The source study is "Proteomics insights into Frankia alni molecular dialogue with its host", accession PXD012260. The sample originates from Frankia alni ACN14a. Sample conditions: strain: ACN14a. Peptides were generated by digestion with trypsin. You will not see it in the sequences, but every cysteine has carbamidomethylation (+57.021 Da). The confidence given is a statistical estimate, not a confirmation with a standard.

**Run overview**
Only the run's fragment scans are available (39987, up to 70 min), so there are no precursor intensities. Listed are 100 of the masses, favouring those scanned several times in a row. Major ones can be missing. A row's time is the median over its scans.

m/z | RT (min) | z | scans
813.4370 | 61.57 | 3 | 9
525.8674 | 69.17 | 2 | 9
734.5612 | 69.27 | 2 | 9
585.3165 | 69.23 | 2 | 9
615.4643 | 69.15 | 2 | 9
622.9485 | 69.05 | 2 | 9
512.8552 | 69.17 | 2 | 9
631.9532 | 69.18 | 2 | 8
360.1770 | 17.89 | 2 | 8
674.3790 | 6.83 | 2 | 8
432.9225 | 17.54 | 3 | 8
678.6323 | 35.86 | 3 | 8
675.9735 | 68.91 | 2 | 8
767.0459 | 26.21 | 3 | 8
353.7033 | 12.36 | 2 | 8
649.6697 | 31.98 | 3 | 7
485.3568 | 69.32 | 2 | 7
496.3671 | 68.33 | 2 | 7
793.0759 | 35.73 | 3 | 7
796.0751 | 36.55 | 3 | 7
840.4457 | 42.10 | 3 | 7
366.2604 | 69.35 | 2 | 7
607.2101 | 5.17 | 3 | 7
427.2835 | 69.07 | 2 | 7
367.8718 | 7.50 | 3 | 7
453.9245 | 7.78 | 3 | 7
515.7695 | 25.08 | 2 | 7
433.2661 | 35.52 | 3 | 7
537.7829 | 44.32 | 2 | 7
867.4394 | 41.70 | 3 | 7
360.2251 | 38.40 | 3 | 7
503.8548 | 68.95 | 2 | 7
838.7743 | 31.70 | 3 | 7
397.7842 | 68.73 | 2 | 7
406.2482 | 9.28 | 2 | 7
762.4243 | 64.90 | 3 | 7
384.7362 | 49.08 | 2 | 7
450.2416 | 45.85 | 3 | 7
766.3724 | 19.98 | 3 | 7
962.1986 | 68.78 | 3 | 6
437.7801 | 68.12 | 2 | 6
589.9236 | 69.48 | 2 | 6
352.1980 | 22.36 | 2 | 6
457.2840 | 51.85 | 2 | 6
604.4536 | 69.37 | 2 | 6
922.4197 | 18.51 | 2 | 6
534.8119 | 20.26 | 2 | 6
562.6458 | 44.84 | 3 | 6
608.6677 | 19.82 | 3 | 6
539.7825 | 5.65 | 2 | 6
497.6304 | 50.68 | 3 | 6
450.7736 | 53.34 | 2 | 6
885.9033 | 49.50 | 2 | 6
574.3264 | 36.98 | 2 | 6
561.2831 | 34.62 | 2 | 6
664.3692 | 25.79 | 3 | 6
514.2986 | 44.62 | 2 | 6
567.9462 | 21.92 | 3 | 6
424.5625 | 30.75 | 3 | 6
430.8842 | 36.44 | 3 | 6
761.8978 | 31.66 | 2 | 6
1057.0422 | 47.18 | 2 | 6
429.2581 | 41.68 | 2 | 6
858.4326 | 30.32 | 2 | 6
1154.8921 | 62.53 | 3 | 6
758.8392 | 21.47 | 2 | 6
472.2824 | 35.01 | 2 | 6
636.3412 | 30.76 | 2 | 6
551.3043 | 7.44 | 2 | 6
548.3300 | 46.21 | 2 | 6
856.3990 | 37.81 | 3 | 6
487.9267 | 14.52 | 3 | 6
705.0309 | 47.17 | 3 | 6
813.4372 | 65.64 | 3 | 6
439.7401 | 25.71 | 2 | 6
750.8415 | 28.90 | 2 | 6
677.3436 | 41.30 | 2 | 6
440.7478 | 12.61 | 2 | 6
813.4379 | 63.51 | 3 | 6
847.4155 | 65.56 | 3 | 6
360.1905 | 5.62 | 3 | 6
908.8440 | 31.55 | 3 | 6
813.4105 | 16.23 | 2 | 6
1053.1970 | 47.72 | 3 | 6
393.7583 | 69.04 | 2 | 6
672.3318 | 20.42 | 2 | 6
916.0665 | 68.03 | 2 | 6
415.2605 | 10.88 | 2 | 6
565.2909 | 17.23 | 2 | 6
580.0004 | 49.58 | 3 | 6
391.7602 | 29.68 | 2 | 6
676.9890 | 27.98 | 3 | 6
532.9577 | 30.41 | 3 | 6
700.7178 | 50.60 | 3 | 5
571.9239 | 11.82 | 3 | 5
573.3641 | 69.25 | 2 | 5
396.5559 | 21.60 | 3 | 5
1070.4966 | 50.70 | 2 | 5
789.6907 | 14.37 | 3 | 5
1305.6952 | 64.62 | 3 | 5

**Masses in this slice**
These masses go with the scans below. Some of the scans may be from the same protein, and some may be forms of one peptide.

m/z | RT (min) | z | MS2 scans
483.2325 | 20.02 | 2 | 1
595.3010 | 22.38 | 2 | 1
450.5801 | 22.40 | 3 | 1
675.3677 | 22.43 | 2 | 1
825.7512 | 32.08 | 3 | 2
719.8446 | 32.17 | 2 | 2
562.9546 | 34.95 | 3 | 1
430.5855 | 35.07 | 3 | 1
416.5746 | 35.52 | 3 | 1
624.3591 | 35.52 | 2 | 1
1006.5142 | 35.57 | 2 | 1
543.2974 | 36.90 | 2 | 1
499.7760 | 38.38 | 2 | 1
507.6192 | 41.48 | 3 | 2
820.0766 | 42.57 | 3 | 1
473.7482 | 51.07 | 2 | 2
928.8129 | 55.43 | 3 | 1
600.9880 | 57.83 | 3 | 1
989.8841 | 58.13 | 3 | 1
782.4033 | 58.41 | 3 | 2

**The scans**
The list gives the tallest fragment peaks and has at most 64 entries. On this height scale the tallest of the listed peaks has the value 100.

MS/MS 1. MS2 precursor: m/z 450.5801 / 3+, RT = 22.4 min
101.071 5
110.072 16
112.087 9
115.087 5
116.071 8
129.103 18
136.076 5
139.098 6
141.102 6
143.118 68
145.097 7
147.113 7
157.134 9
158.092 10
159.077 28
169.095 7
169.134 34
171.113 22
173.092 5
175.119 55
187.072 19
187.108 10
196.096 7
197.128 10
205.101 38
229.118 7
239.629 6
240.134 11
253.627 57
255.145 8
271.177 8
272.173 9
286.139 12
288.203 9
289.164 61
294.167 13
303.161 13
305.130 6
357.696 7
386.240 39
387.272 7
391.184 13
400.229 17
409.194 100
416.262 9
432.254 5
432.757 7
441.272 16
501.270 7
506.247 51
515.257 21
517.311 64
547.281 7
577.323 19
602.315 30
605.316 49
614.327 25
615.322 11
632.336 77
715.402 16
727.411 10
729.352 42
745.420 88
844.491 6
Peaks accounted for:
  175.119 y1 +R
  288.203 y2 +L
  416.262 y3 +Q
  517.311 y4 +T
  632.336 y5 +D
  745.420 y6 +L
  844.491 y7 +V
  294.167 b2 +RH
  409.194 b3 +D
  205.101 b3++
  506.247 b4 +P
  253.627 b4++
  605.316 b5 +V
  303.161 b5++
  158.092 y1-NH3
  271.177 y2-NH3
  614.327 y5-H2O
  727.411 y6-H2O
  391.184 b3-H2O
  196.096 b3-H2O++
  577.323 a5
  169.134 int. PV-CO
  197.128 int. PV
  229.118 int. LD
  101.071 immonium Q
  110.072 immonium H
  112.087 immonium R-NH3
Putative IDs: {"RHDPVLDTQLR": 0.99}
Apparently also in the isolation window: GLDVDQPR (2+), giving b2 171.113, y2 272.173, b3 286.139, y3 400.229, y4 515.257, y6 729.352

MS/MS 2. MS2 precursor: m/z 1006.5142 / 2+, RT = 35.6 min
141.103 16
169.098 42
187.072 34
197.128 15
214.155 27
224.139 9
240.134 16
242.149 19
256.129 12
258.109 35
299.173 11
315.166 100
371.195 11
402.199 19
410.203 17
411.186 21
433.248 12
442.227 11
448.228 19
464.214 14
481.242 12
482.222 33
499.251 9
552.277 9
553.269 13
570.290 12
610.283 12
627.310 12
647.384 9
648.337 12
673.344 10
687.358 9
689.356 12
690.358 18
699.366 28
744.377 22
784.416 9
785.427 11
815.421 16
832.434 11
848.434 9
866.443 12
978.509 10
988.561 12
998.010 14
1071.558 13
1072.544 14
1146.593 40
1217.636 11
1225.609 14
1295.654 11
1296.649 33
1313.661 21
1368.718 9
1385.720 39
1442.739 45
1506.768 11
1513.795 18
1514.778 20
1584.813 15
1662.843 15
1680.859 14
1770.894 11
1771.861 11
Peaks accounted for:
  315.166 y4
  402.199 y5 +S
  699.366 y8 +PIS
  978.509 y11 +HAA
  1146.593 y13 +PA
  1217.636 y14 +A
  1385.720 y16 +PA
  1442.739 y17 +G
  1513.795 y18 +A
  1584.813 y19 +A
  1770.894 y21 +GE
  242.149 b2 +QL
  299.173 b3 +G
  499.251 b5 +EA
  570.290 b6 +A
  627.310 b7 +G
  866.443 b10 +PAA
  1313.661 b15
  224.139 b2-H2O
  410.203 b4-H2O
  411.186 b4-NH3
  481.242 b5-H2O
  482.222 b5-NH3
  552.277 b6-H2O
  553.269 b6-NH3
  610.283 b7-NH3
  848.434 b10-H2O
  1225.609 b14-NH3
  1295.654 b15-H2O
  1296.649 b15-NH3
  648.337 b15-H2O++
  1506.768 b17-NH3
  214.155 a2
  998.010 parent-NH3++
  141.103 int. PA-CO
  169.098 int. PA
  187.072 int. GE
  240.134 int. PAA
  256.129 int. SPA
  258.109 int. GEA
  371.195 int. LGEA
  448.228 int. PAHAA
Putative IDs: {"QLGEAAGPAAPAHAAPISSPAAG": 0.99}

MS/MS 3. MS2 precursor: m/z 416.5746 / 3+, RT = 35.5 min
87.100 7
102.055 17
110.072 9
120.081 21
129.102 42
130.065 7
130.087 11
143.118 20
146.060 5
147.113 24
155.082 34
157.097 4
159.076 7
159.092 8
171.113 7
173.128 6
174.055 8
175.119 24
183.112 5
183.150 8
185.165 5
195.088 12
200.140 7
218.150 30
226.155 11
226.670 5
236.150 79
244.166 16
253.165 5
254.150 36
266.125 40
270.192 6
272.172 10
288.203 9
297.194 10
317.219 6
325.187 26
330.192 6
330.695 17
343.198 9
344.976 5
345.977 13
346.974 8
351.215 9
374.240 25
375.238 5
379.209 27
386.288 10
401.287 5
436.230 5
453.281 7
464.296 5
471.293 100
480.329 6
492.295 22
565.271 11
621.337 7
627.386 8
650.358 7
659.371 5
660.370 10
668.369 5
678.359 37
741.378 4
Peaks accounted for:
  147.113 y1 +K
  218.150 y2 +A
  317.219 y3 +V
  374.240 y4 +G
  471.293 y5 +P
  236.150 y5++
  627.386 y7 +GV
  195.088 b2 +GH
  266.125 b3 +A
  379.209 b4 +L
  492.295 b5 +L
  621.337 b6 +E
  678.359 b7 +G
  129.102 y1-H2O
  130.087 y1-NH3
  200.140 y2-H2O
  351.215 a4
  464.296 a5
  650.358 a7
  143.118 int. VA-CO
  155.082 int. PG
  157.097 int. GV
  171.113 int. VA
  254.150 int. GVP
  325.187 int. PGVA
  102.055 immonium E
  110.072 immonium H
Putative IDs: {"GHALLEGVPGVAK": 0.99}

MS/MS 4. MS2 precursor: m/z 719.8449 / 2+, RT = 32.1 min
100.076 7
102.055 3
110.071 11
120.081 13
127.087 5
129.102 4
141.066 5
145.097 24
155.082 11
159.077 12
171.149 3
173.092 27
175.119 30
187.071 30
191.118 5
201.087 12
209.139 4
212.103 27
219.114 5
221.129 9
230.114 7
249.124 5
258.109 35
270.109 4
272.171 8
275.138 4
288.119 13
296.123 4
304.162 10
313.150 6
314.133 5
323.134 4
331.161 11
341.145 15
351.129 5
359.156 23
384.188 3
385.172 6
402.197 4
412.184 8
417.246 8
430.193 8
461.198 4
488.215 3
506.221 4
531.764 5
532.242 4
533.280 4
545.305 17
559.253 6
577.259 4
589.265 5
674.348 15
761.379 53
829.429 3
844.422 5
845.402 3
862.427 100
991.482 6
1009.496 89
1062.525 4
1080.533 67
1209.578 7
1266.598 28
Peaks accounted for:
  175.119 y1 +R
  304.162 y2 +E
  417.246 y3 +L
  545.305 y4 +Q
  674.348 y5 +E
  761.379 y6 +S
  862.427 y7 +T
  1009.496 y8 +F
  1080.533 y9 +A
  1209.578 y10 +E
  1266.598 y11 +G
  173.092 b2 +AT
  230.114 b3 +G
  359.156 b4 +E
  430.193 b5 +A
  577.259 b6 +F
  844.422 y7-H2O
  845.402 y7-NH3
  991.482 y8-H2O
  1062.525 y9-H2O
  531.764 y9-H2O++
  155.082 b2-H2O
  212.103 b3-H2O
  341.145 b4-H2O
  412.184 b5-H2O
  559.253 b6-H2O
  145.097 a2
  331.161 a4
  402.197 a5
  141.066 int. TG-H2O
  159.077 int. TG
  187.071 int. GE
  191.118 int. AF-CO
  201.087 int. EA
  219.114 int. AF
  221.129 int. FT-CO
  249.124 int. FT
  258.109 int. EQ
  270.109 int. TGE-H2O
  288.119 int. TGE
  102.055 immonium E
  120.081 immonium F
Putative IDs: {"ATGEAFTSEQLER": 0.99}

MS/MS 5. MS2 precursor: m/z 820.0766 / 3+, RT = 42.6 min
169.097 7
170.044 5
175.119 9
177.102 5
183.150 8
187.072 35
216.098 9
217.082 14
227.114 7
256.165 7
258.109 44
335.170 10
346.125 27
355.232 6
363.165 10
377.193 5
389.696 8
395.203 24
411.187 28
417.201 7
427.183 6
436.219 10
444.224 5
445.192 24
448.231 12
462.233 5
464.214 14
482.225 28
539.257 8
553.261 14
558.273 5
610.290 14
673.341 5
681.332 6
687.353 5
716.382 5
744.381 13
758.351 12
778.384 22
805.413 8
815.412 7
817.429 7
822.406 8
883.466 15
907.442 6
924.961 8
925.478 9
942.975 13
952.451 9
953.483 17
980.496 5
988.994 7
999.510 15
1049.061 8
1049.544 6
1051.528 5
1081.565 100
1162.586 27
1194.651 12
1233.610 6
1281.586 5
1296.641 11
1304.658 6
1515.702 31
Peaks accounted for:
  227.114 y2 +AH
  395.203 y4 +PA
  539.257 y6 +GS
  681.332 y8 +AA
  389.696 y9++ +P
  952.451 y11 +SS
  1162.586 y13 +PI
  1304.658 y15 +AA
  805.413 y18++ +PAH
  953.483 y22++
  411.187 b4
  482.225 b5 +A
  553.261 b6 +A
  1296.641 b15
  924.961 b21++
  988.994 b23++ +AG
  377.193 y4-H2O
  464.214 b5-H2O
  216.098 int. AGS
  258.109 int. GEA
  448.231 int. PAHAA
Putative IDs: {"(-17.03)-QLGEAAGPAAPAHAAPISSPAAGSPAAH": 0.99}
Apparently also in the isolation window: SEEVLPTPSEANPIR (2+), giving y1 175.119, b2 217.082, b3 346.125, b4 445.192, b5 558.273, y8 883.466, y10 1081.565, y11 1194.651

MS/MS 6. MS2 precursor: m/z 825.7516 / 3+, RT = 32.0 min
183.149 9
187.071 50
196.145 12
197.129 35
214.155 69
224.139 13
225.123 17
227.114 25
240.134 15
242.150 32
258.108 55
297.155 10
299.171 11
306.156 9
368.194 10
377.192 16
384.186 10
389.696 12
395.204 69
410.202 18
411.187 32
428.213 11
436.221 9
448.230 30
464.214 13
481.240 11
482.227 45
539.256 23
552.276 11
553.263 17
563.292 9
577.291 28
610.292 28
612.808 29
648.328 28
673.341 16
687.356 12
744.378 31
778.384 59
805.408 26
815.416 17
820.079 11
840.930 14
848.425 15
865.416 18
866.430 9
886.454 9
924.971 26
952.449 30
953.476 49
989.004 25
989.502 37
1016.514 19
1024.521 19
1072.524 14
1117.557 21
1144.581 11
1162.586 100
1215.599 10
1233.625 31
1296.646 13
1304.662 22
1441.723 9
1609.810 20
Compared with scan 5, the neutral mass is about 17.03 Da heavier. Shared peaks include that scan's y4, y6, y9++, y11, y13, y15, y18++ and y22++. Moved by the same mass: that scan's b4 to 428.213.
Peaks accounted for:
  227.114 y2 +AH
  395.204 y4 +PA
  539.256 y6 +GS
  610.292 y7 +A
  778.384 y9 +PA
  389.696 y9++
  865.416 y10 +S
  952.449 y11 +S
  1162.586 y13 +PI
  1233.625 y14 +A
  1304.662 y15 +A
  1441.723 y16 +H
  1609.810 y18 +PA
  805.408 y18++
  840.930 y19++ +A
  924.971 y21++ +PA
  953.476 y22++ +G
  989.004 y23++ +A
  1024.521 y24++ +A
  1117.557 y26++ +GE
  242.150 b2 +QL
  299.171 b3 +G
  428.213 b4 +E
  866.430 b10
  377.192 y4-H2O
  1144.581 y13-H2O
  1215.599 y14-H2O
  224.139 b2-H2O
  225.123 b2-NH3
  410.202 b4-H2O
  411.187 b4-NH3
  481.240 b5-H2O
  552.276 b6-H2O
  553.263 b6-NH3
  848.425 b10-H2O
  1016.514 b12-H2O
  577.291 b13-H2O++
  612.808 b14-H2O++
  1296.646 b15-NH3
  648.328 b15-H2O++
  214.155 a2
  820.079 parent-NH3+++
  187.071 int. GE
  240.134 int. PAA
  258.108 int. GEA
  297.155 int. AAGP
  306.156 int. PAH
  384.186 int. PAAGS
  448.230 int. PAHAA
  989.502 y23++ M+1
Putative IDs: {"QLGEAAGPAAPAHAAPISSPAAGSPAAH": 0.99}

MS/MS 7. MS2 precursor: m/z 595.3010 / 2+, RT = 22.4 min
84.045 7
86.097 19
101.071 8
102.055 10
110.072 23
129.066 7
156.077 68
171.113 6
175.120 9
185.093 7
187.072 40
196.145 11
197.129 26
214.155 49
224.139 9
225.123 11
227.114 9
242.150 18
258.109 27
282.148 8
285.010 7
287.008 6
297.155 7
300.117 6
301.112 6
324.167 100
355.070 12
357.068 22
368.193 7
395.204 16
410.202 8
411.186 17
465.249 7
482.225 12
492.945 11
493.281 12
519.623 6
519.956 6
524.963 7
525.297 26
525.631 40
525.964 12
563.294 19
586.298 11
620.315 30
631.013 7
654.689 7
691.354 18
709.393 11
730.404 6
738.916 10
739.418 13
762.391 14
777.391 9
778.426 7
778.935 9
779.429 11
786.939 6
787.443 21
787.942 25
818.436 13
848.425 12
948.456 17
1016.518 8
Relative to scan 2, this peptide measures about 822.43 Da lighter. The peaks in common include scan 2's b2. Shifted by that mass: scan 2's y11 to 156.077 (y1 here), y13 to 324.167 (y3 here), y14 to 395.204 (y4 here), y16 to 563.294 (y6 here), y17 to 620.315 (y7 here).
Peaks accounted for:
  156.077 y1 +H
  227.114 y2 +A
  324.167 y3 +P
  395.204 y4 +A
  563.294 y6 +PA
  282.148 y6++
  620.315 y7 +G
  691.354 y8 +A
  762.391 y9 +A
  948.456 y11 +GE
  242.150 b2 +QL
  224.139 b2-H2O
  225.123 b2-NH3
  410.202 b4-H2O
  411.186 b4-NH3
  482.225 b5-NH3
  777.391 b9-H2O
  848.425 b10-H2O
  1016.518 b12-H2O
  101.071 a1
  214.155 a2
  586.298 parent-H2O++
  129.066 int. AG
  171.113 int. LG
  187.072 int. GE
  258.109 int. GEA
  297.155 int. AAGP
  84.045 immonium E-H2O
  86.097 immonium L/I
  102.055 immonium E
  110.072 immonium H
Putative IDs: {"QLGEAAGPAAPAH": 0.99}

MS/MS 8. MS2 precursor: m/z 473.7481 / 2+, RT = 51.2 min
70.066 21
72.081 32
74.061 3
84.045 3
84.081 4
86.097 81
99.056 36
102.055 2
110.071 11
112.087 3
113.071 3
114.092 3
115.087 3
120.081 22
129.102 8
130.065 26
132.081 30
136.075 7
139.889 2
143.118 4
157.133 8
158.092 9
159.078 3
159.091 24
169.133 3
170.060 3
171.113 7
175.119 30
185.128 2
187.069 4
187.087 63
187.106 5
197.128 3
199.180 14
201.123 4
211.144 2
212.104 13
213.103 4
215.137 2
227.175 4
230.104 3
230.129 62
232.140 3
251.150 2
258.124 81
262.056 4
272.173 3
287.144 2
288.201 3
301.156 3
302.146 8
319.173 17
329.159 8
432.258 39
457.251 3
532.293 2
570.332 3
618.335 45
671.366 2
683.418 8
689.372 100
Peaks accounted for:
  175.119 y1 +R
  232.140 y2 +G
  319.173 y3 +S
  432.258 y4 +L
  618.335 y5 +W
  689.372 y6 +A
  258.124 b2 +AW
  329.159 b3 +A
  158.092 y1-NH3
  301.156 y3-H2O
  302.146 y3-NH3
  671.366 y6-H2O
  230.129 a2
  201.123 int. LS
  86.097 immonium L/I
  112.087 immonium R-NH3
  159.091 immonium W
Putative IDs: {"AWAWLSGR": 0.99}

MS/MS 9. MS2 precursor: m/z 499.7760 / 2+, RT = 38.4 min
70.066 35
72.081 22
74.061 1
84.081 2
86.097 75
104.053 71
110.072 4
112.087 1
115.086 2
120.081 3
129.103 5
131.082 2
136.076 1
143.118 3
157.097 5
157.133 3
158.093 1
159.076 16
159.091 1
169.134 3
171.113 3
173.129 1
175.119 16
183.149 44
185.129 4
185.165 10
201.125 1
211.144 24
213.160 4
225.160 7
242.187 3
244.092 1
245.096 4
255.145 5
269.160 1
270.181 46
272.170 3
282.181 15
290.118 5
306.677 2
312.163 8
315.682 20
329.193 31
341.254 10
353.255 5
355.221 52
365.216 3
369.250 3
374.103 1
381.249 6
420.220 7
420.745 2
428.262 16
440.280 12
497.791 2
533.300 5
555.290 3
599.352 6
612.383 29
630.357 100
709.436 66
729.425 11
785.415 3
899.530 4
Peaks accounted for:
  175.119 y1 +R
  329.193 y3 +PG
  428.262 y4 +V
  612.383 y6 +LA
  709.436 y7 +P
  355.221 y7++
  420.745 y8++ +M
  159.076 b2 +TG
  290.118 b3 +M
  158.093 y1-NH3
  312.163 y3-NH3
  74.061 a1
  131.082 a2
  143.118 int. AV-CO
  157.133 int. LA-CO
  171.113 int. AV
  183.149 int. PL-CO
  185.129 int. LA
  211.144 int. PL
  282.181 int. PLA
  381.249 int. PLAV
  70.066 immonium P
  72.081 immonium V
  86.097 immonium L/I
  104.053 immonium M
  112.087 immonium R-NH3
Putative IDs: {"TGMPLAVPGR": 0.95}
Apparently also in the isolation window: VGIVPITGSR (2+), giving b2 157.097, b3 270.181, b4 369.250, y4 420.220, y6 630.357, y7 729.425, y9 899.530

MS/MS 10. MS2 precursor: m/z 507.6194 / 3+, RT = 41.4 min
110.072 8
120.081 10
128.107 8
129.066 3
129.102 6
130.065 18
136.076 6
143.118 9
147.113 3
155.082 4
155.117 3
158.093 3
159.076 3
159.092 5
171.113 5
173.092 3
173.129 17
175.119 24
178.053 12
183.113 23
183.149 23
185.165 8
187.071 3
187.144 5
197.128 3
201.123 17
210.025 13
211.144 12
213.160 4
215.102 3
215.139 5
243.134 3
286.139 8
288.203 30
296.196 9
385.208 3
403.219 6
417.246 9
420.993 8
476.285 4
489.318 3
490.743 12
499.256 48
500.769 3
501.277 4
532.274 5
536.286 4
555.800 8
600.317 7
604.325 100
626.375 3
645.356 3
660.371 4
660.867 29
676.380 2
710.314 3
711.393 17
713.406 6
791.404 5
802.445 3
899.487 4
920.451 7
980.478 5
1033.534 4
Peaks accounted for:
  175.119 y1 +R
  288.203 y2 +I
  417.246 y3 +E
  532.274 y4 +D
  499.256 y8++
  555.800 y9++ +L
  604.325 y10++ +P
  403.219 y10+++
  660.867 y11++ +L
  711.393 y12++ +T
  201.123 b2 +VT
  158.093 y1-NH3
  980.478 y8-NH3
  490.743 y8-NH3++
  183.113 b2-H2O
  296.196 b3-H2O
  173.129 a2
  183.149 int. LP-CO
  187.144 int. TL-CO
  197.128 int. TL-H2O
  211.144 int. LP
  215.139 int. TL
  243.134 int. EI
  676.380 int. PLPPRD
  710.314 int. PPRDDE
Putative IDs: {"VTLPLPPRDDEIR": 0.99}

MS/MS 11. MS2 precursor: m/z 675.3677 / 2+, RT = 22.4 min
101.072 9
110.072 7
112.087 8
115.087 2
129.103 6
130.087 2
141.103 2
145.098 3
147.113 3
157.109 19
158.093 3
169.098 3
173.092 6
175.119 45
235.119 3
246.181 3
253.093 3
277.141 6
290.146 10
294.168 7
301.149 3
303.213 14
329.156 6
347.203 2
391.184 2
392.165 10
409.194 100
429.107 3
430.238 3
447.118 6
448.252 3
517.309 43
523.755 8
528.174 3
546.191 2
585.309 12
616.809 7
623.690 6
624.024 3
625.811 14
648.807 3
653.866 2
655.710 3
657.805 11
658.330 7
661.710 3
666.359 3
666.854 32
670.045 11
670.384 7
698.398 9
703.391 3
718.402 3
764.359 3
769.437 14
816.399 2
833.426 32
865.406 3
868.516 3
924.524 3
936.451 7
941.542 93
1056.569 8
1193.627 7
Same neutral mass as scan 1, at another charge and at about the same time. Shared peaks include that scan's b2, b3, y1 and y4.
Peaks accounted for:
  175.119 y1 +R
  517.309 y4 +TQL
  941.542 y8
  1056.569 y9 +D
  1193.627 y10 +H
  294.168 b2 +RH
  409.194 b3 +D
  718.402 b6 +PVL
  833.426 b7 +D
  157.109 y1-H2O
  158.093 y1-NH3
  924.524 y8-NH3
  277.141 b2-NH3
  391.184 b3-H2O
  392.165 b3-NH3
  816.399 b7-NH3
  666.359 parent-H2O++
  666.854 parent-NH3++
  253.093 int. HD
  101.072 immonium Q
  110.072 immonium H
  112.087 immonium R-NH3
Putative IDs: {"RHDPVLDTQLR": 0.99}

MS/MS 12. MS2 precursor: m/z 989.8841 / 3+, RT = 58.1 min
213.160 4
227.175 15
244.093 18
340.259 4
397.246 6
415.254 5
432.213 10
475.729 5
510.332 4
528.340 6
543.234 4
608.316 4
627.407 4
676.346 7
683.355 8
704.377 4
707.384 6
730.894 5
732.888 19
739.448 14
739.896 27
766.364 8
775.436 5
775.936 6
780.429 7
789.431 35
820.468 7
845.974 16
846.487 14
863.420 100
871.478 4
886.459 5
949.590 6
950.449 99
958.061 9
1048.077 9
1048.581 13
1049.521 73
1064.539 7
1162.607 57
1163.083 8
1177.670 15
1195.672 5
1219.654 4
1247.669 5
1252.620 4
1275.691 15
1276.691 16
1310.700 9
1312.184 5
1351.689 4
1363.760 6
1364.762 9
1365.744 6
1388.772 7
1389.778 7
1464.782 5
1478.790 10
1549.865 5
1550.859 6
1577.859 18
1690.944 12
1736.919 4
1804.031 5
Peaks accounted for:
  766.364 y6
  863.420 y7 +P
  432.213 y7++
  950.449 y8 +S
  475.729 y8++
  1049.521 y9 +V
  1162.607 y10 +L
  1275.691 y11 +I
  1388.772 y12 +L
  1048.077 y19++
  1219.654 y22++ +VED
  227.175 b2 +IL
  415.254 b4 +ST
  528.340 b5 +L
  627.407 b6 +V
  871.478 b8 +ED
  1195.672 b11 +PAR
  1310.700 b12 +D
  704.377 b13++ +P
  1478.790 b14 +A
  739.896 b14++
  1577.859 b15 +V
  789.431 b15++
  1690.944 b16 +L
  845.974 b16++
  1804.031 b17 +I
  397.246 b4-H2O
  510.332 b5-H2O
  1177.670 b11-H2O
  730.894 b14-H2O++
  780.429 b15-H2O++
  1549.865 a15
  213.160 int. LV
  340.259 int. LIL
  608.316 int. PARDPA
  1048.581 y19++ M+1
  1276.691 y11 M+1
  1389.778 y12 M+1
  1550.859 a15 M+1
Putative IDs: {"ILSTLVEDPARDPAVLILVSPGQCFVR isolated at M+2": 0.99}

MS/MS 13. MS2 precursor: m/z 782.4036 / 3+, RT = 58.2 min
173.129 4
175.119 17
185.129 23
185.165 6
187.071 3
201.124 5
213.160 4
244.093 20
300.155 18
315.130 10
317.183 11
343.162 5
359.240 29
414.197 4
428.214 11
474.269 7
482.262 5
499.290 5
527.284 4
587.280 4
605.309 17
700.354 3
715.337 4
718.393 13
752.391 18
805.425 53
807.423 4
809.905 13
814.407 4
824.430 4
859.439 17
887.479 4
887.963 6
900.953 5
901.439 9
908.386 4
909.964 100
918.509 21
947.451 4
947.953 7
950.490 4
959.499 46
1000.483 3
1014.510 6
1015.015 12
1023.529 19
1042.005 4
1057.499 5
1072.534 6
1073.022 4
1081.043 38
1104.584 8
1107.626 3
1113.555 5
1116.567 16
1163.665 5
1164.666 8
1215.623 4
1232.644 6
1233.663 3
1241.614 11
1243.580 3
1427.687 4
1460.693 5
Peaks accounted for:
  175.119 y1 +R
  359.240 y3 +AL
  474.269 y4 +D
  605.309 y5 +M
  718.393 y6 +L
  805.425 y7 +S
  918.509 y8 +L
  1104.584 y9 +W
  1232.644 y10 +Q
  752.391 y12++ +RD
  809.905 y13++ +D
  859.439 y14++ +V
  909.964 y15++ +T
  959.499 y16++ +V
  1023.529 y17++ +Q
  1081.043 y18++ +D
  1116.567 y19++ +A
  185.129 b2 +LA
  300.155 b3 +D
  428.214 b4 +Q
  527.284 b5 +V
  1113.555 b10
  1241.614 b11 +Q
  1427.687 b12 +W
  814.407 b14++ +LS
  1215.623 y10-NH3
  900.953 y15-H2O++
  950.490 y16-H2O++
  1015.015 y17-NH3++
  1072.534 y18-NH3++
  499.290 a5
  173.129 int. VT-CO
  187.071 int. AD
  201.124 int. VT
  244.093 int. DQ
  315.130 int. ADQ
  343.162 int. DQV
  414.197 int. ADQV
Putative IDs: {"LADQVTVDRDQWLSLMDALR": 0.99}

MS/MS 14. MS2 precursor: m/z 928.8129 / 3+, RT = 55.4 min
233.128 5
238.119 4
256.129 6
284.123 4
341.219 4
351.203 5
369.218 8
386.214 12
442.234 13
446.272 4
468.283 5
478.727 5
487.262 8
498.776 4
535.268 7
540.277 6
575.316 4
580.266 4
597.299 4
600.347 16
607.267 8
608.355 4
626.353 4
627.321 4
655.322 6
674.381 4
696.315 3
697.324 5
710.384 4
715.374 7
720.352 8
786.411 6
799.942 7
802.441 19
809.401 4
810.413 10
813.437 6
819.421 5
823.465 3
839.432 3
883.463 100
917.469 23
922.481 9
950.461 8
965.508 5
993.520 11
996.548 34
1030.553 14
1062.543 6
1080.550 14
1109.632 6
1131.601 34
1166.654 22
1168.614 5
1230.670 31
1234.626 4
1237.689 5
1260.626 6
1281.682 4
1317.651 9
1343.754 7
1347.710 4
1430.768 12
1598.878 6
Peaks accounted for:
  607.267 y6
  720.352 y7 +L
  819.421 y8 +V
  950.461 y9 +M
  1260.626 y13
  1317.651 y14 +G
  813.437 y17-NH3++
Putative IDs: {"SVPYSEATIGHLVIGPGGVMVLGSDNSK": 0.60}

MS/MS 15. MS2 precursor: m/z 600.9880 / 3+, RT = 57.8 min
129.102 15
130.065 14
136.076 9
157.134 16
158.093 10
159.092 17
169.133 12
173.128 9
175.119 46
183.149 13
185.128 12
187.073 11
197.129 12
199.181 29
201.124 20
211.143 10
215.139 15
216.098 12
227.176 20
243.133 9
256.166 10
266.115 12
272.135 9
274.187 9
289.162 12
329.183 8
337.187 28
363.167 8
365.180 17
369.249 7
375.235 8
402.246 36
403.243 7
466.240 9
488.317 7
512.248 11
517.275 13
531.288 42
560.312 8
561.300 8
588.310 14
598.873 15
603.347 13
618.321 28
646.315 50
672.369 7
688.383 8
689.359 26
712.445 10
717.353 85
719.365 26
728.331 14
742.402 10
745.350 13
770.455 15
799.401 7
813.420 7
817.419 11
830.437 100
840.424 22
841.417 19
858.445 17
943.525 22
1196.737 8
Peaks accounted for:
  175.119 y1 +R
  289.162 y2 +N
  402.246 y3 +I
  531.288 y4 +E
  646.315 y5 +D
  717.353 y6 +A
  830.437 y7 +L
  943.525 y8 +L
  187.073 b2 +EG
  745.350 b7
  858.445 b8 +L
  158.093 y1-NH3
  272.135 y2-NH3
  266.115 b3-H2O
  365.180 b4-H2O
  512.248 b5-H2O
  728.331 b7-NH3
  840.424 b8-H2O
  841.417 b8-NH3
  157.134 int. LA-CO
  169.133 int. PV-CO
  185.128 int. LA
  197.129 int. PV
  199.181 int. LL-CO
  215.139 int. EI-CO
  216.098 int. TN
  227.176 int. LL
  243.133 int. EI
  329.183 int. TNL
  363.167 int. FTN
  672.369 int. PVFTNL
Putative IDs: {"EGPVFTNLLLADEINR": 0.99}

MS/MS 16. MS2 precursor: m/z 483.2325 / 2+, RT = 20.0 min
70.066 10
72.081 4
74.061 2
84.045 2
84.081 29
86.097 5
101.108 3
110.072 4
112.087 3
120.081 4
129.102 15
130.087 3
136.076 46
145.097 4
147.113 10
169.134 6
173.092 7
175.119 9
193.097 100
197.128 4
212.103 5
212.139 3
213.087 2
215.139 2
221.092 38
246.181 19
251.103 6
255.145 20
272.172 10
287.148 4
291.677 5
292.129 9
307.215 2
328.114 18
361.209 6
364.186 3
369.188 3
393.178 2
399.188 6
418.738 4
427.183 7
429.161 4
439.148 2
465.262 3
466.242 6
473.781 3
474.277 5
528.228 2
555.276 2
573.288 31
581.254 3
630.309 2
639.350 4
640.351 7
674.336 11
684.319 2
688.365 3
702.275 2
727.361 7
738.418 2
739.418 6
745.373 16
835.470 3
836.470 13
Peaks accounted for:
  147.113 y1 +K
  246.181 y2 +V
  361.209 y3 +D
  573.288 y5 +PD
  287.148 y5++
  674.336 y6 +T
  745.373 y7 +A
  221.092 b2 +GY
  292.129 b3 +A
  393.178 b4 +T
  129.102 y1-H2O
  130.087 y1-NH3
  555.276 y5-H2O
  727.361 y7-H2O
  364.186 y7-H2O++
  702.275 b7-H2O
  193.097 a2
  145.097 int. AT-CO
  173.092 int. AT
  213.087 int. PD
  328.114 int. PDD
  427.183 int. PDDV
  429.161 int. TPDD
  70.066 immonium P
  72.081 immonium V
  74.061 immonium T
  84.081 immonium K-NH3
  101.108 immonium K
  136.076 immonium Y
Putative IDs: {"GYATPDDVK": 0.99}

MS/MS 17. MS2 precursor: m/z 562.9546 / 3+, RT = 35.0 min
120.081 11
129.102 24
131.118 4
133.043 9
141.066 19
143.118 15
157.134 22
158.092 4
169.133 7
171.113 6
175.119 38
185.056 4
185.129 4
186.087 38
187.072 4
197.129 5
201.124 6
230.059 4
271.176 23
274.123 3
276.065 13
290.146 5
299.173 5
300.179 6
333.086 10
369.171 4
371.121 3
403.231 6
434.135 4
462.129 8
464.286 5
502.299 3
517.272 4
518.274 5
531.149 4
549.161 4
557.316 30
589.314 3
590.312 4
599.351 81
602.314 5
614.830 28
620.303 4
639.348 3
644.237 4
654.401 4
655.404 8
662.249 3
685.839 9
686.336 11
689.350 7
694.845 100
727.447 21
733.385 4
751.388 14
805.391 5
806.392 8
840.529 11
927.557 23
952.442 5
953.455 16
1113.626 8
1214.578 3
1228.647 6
Peaks accounted for:
  175.119 y1 +R
  290.146 y2 +D
  403.231 y3 +I
  502.299 y4 +V
  599.351 y5 +P
  300.179 y5++
  727.447 y6 +K
  840.529 y7 +L
  927.557 y8 +S
  464.286 y8++
  1113.626 y10 +GE
  557.316 y10++
  1228.647 y11 +D
  614.830 y11++
  694.845 y12++ +C
  751.388 y13++ +I
  186.087 b3 +GGA
  299.173 b4 +I
  685.839 y12-H2O++
  686.336 y12-NH3++
  158.092 a3
  271.176 a4
  157.134 int. AI-CO
  169.133 int. PV-CO
  185.129 int. AI
  187.072 int. GE
  197.129 int. PV
  201.124 int. SL
  274.123 int. IC
  276.065 int. CD
  333.086 int. CDG
  462.129 int. CDGE
  133.043 immonium C(cam)
Putative IDs: {"GGAICDGESLKPVIDR": 0.99}

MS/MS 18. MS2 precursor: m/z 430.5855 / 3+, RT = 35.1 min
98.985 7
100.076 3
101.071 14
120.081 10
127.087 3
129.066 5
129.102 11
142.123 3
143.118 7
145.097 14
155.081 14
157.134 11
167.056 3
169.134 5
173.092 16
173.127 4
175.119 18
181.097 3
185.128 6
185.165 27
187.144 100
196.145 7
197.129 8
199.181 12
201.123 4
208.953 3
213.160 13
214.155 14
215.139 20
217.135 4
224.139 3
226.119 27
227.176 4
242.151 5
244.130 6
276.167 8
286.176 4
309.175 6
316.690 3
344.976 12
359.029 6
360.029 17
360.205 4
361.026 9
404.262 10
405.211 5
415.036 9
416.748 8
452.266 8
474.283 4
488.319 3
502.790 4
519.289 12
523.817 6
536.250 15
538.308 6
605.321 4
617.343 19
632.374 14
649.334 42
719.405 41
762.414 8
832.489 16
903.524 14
Peaks accounted for:
  175.119 y1 +R
  404.262 y3 +TK
  519.289 y4 +D
  632.374 y5 +L
  316.690 y5++
  719.405 y6 +S
  360.205 y6++
  832.489 y7 +L
  416.748 y7++
  903.524 y8 +A
  452.266 y8++
  502.790 y9++ +T
  538.308 y10++ +A
  215.139 b2 +TL
  286.176 b3 +A
  197.129 b2-H2O
  187.144 a2
  226.119 int. ATA-H2O
  244.130 int. ATA
Putative IDs: {"TLATALSLDTKR": 0.99}

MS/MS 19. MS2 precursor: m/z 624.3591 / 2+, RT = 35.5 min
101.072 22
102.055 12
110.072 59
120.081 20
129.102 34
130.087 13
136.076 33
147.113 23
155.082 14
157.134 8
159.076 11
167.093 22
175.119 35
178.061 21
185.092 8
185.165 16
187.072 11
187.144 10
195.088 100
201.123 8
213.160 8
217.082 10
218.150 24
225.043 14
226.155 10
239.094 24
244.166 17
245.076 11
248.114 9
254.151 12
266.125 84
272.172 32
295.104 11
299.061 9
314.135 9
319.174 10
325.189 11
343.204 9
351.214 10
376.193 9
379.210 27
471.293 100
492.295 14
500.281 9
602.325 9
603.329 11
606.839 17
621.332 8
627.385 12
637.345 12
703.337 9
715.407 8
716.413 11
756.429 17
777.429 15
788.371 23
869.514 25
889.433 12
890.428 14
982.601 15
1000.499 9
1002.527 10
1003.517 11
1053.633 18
Same neutral mass as scan 3, in a different charge state and at about the same time. The peaks in common include that scan's b3, b4, b5, b6, y1, y2, y5 and y7.
Peaks accounted for:
  147.113 y1 +K
  218.150 y2 +A
  471.293 y5 +PGV
  627.385 y7 +GV
  756.429 y8 +E
  869.514 y9 +L
  982.601 y10 +L
  1053.633 y11 +A
  195.088 b2 +GH
  266.125 b3 +A
  379.210 b4 +L
  492.295 b5 +L
  621.332 b6 +E
  777.429 b8 +GV
  129.102 y1-H2O
  130.087 y1-NH3
  201.123 y2-NH3
  248.114 b3-H2O
  603.329 b6-H2O
  167.093 a2
  351.214 a4
  155.082 int. PG
  159.076 int. EG-CO
  187.072 int. EG
  254.151 int. GVP
  325.189 int. PGVA
  102.055 immonium E
  110.072 immonium H
Putative IDs: {"GHALLEGVPGVAK": 0.99}

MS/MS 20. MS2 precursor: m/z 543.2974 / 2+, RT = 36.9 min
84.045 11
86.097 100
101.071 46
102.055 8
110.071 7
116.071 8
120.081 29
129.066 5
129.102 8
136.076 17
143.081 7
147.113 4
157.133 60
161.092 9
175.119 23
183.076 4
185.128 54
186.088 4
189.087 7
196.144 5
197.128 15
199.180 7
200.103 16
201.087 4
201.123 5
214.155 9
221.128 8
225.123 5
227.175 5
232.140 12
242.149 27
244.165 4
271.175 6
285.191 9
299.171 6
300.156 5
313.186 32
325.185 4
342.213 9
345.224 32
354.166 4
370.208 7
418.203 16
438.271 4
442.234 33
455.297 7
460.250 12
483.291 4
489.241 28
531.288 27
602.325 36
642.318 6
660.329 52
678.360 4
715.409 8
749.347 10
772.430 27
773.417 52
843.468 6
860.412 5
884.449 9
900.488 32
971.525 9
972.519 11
Peaks accounted for:
  175.119 y1 +R
  232.140 y2 +G
  345.224 y3 +L
  460.250 y4 +D
  531.288 y5 +A
  660.329 y6 +E
  773.417 y7 +I
  185.128 b2 +LA
  313.186 b3 +Q
  642.318 y6-H2O
  884.449 y8-NH3
  157.133 a2
  285.191 a3
  183.076 int. EA-H2O
  200.103 int. AQ
  201.087 int. EA
  300.156 int. ADL
  84.045 immonium E-H2O
  86.097 immonium L/I
  101.071 immonium Q
  102.055 immonium E
Putative IDs: {"LAQIEADLGR": 0.90}
Apparently also in the isolation window: LAGAGLLAGGER (2+), giving b3 242.149, b5 370.208, y4 418.203, b6 483.291, y5 489.241, y6 602.325, y7 715.409, y8 772.430, y9 843.468, y10 900.488, y11 971.525

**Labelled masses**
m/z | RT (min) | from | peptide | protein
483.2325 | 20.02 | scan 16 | GYATPDDVK | Regulatory protein (Q0RR63)
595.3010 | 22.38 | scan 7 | QLGEAAGPAAPAH | DUF5130 domain-containing protein (Q0RPM6)
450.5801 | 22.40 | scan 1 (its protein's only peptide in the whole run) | RHDPVLDTQLR | Ferritin (Q0RH87) (rests on one peptide)
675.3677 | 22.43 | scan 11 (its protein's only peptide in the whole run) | RHDPVLDTQLR | Ferritin (Q0RH87) (rests on one peptide)
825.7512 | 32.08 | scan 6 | QLGEAAGPAAPAHAAPISSPAAGSPAAH | DUF5130 domain-containing protein (Q0RPM6)
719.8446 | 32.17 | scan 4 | ATGEAFTSEQLER | DUF5130 domain-containing protein (Q0RPM6)
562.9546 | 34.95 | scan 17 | GGAICDGESLKPVIDR | NERD domain-containing protein (Q0RBC6)
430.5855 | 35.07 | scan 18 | TLATALSLDTKR | Regulatory protein (Q0RR63)
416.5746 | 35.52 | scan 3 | GHALLEGVPGVAK | Regulatory protein (Q0RR63)
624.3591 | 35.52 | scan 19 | GHALLEGVPGVAK | Regulatory protein (Q0RR63)
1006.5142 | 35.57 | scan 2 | QLGEAAGPAAPAHAAPISSPAAG | DUF5130 domain-containing protein (Q0RPM6)
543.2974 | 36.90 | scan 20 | LAQIEADLGR | NERD domain-containing protein (Q0RBC6)
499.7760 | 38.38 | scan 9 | TGMPLAVPGR | NERD domain-containing protein (Q0RBC6)
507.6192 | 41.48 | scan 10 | VTLPLPPRDDEIR | Regulatory protein (Q0RR63)
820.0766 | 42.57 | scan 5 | (-17.03)-QLGEAAGPAAPAHAAPISSPAAGSPAAH | DUF5130 domain-containing protein (Q0RPM6)
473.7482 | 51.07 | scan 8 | AWAWLSGR | Regulatory protein (Q0RR63)
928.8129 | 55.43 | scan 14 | SVPYSEATIGHLVIGPGGVMVLGSDNSK (uncertain) | NERD domain-containing protein (Q0RBC6), if the peptide is right
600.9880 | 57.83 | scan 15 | EGPVFTNLLLADEINR | Regulatory protein (Q0RR63)
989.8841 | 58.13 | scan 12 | ILSTLVEDPARDPAVLILVSPGQCFVR isolated at M+2 | DUF5130 domain-containing protein (Q0RPM6)
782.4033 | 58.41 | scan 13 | LADQVTVDRDQWLSLMDALR | NERD domain-containing protein (Q0RBC6)

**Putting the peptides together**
- Scans 2, 4, 5, 6, 7 and 12: 5 peptides of DUF5130 domain-containing protein (FRAAL1854, Q0RPM6). These scans cover residues 2-14, 48-74 and 116-143 of its 143 residues.
- Scans 3, 8, 10, 15, 16, 18 and 19: 6 peptides of Regulatory protein (FRAAL1298, Q0RR63). These scans cover residues 50-62, 68-79, 108-123, 183-195 and 274-290 of its 329 residues.
- Scans 9, 13, 17 and 20: 4 peptides of NERD domain-containing protein (FRAAL6637, Q0RBC6). These scans cover residues 163-178, 265-284, 300-309 and 317-326 of its 414 residues. Scan 14 may belong here too.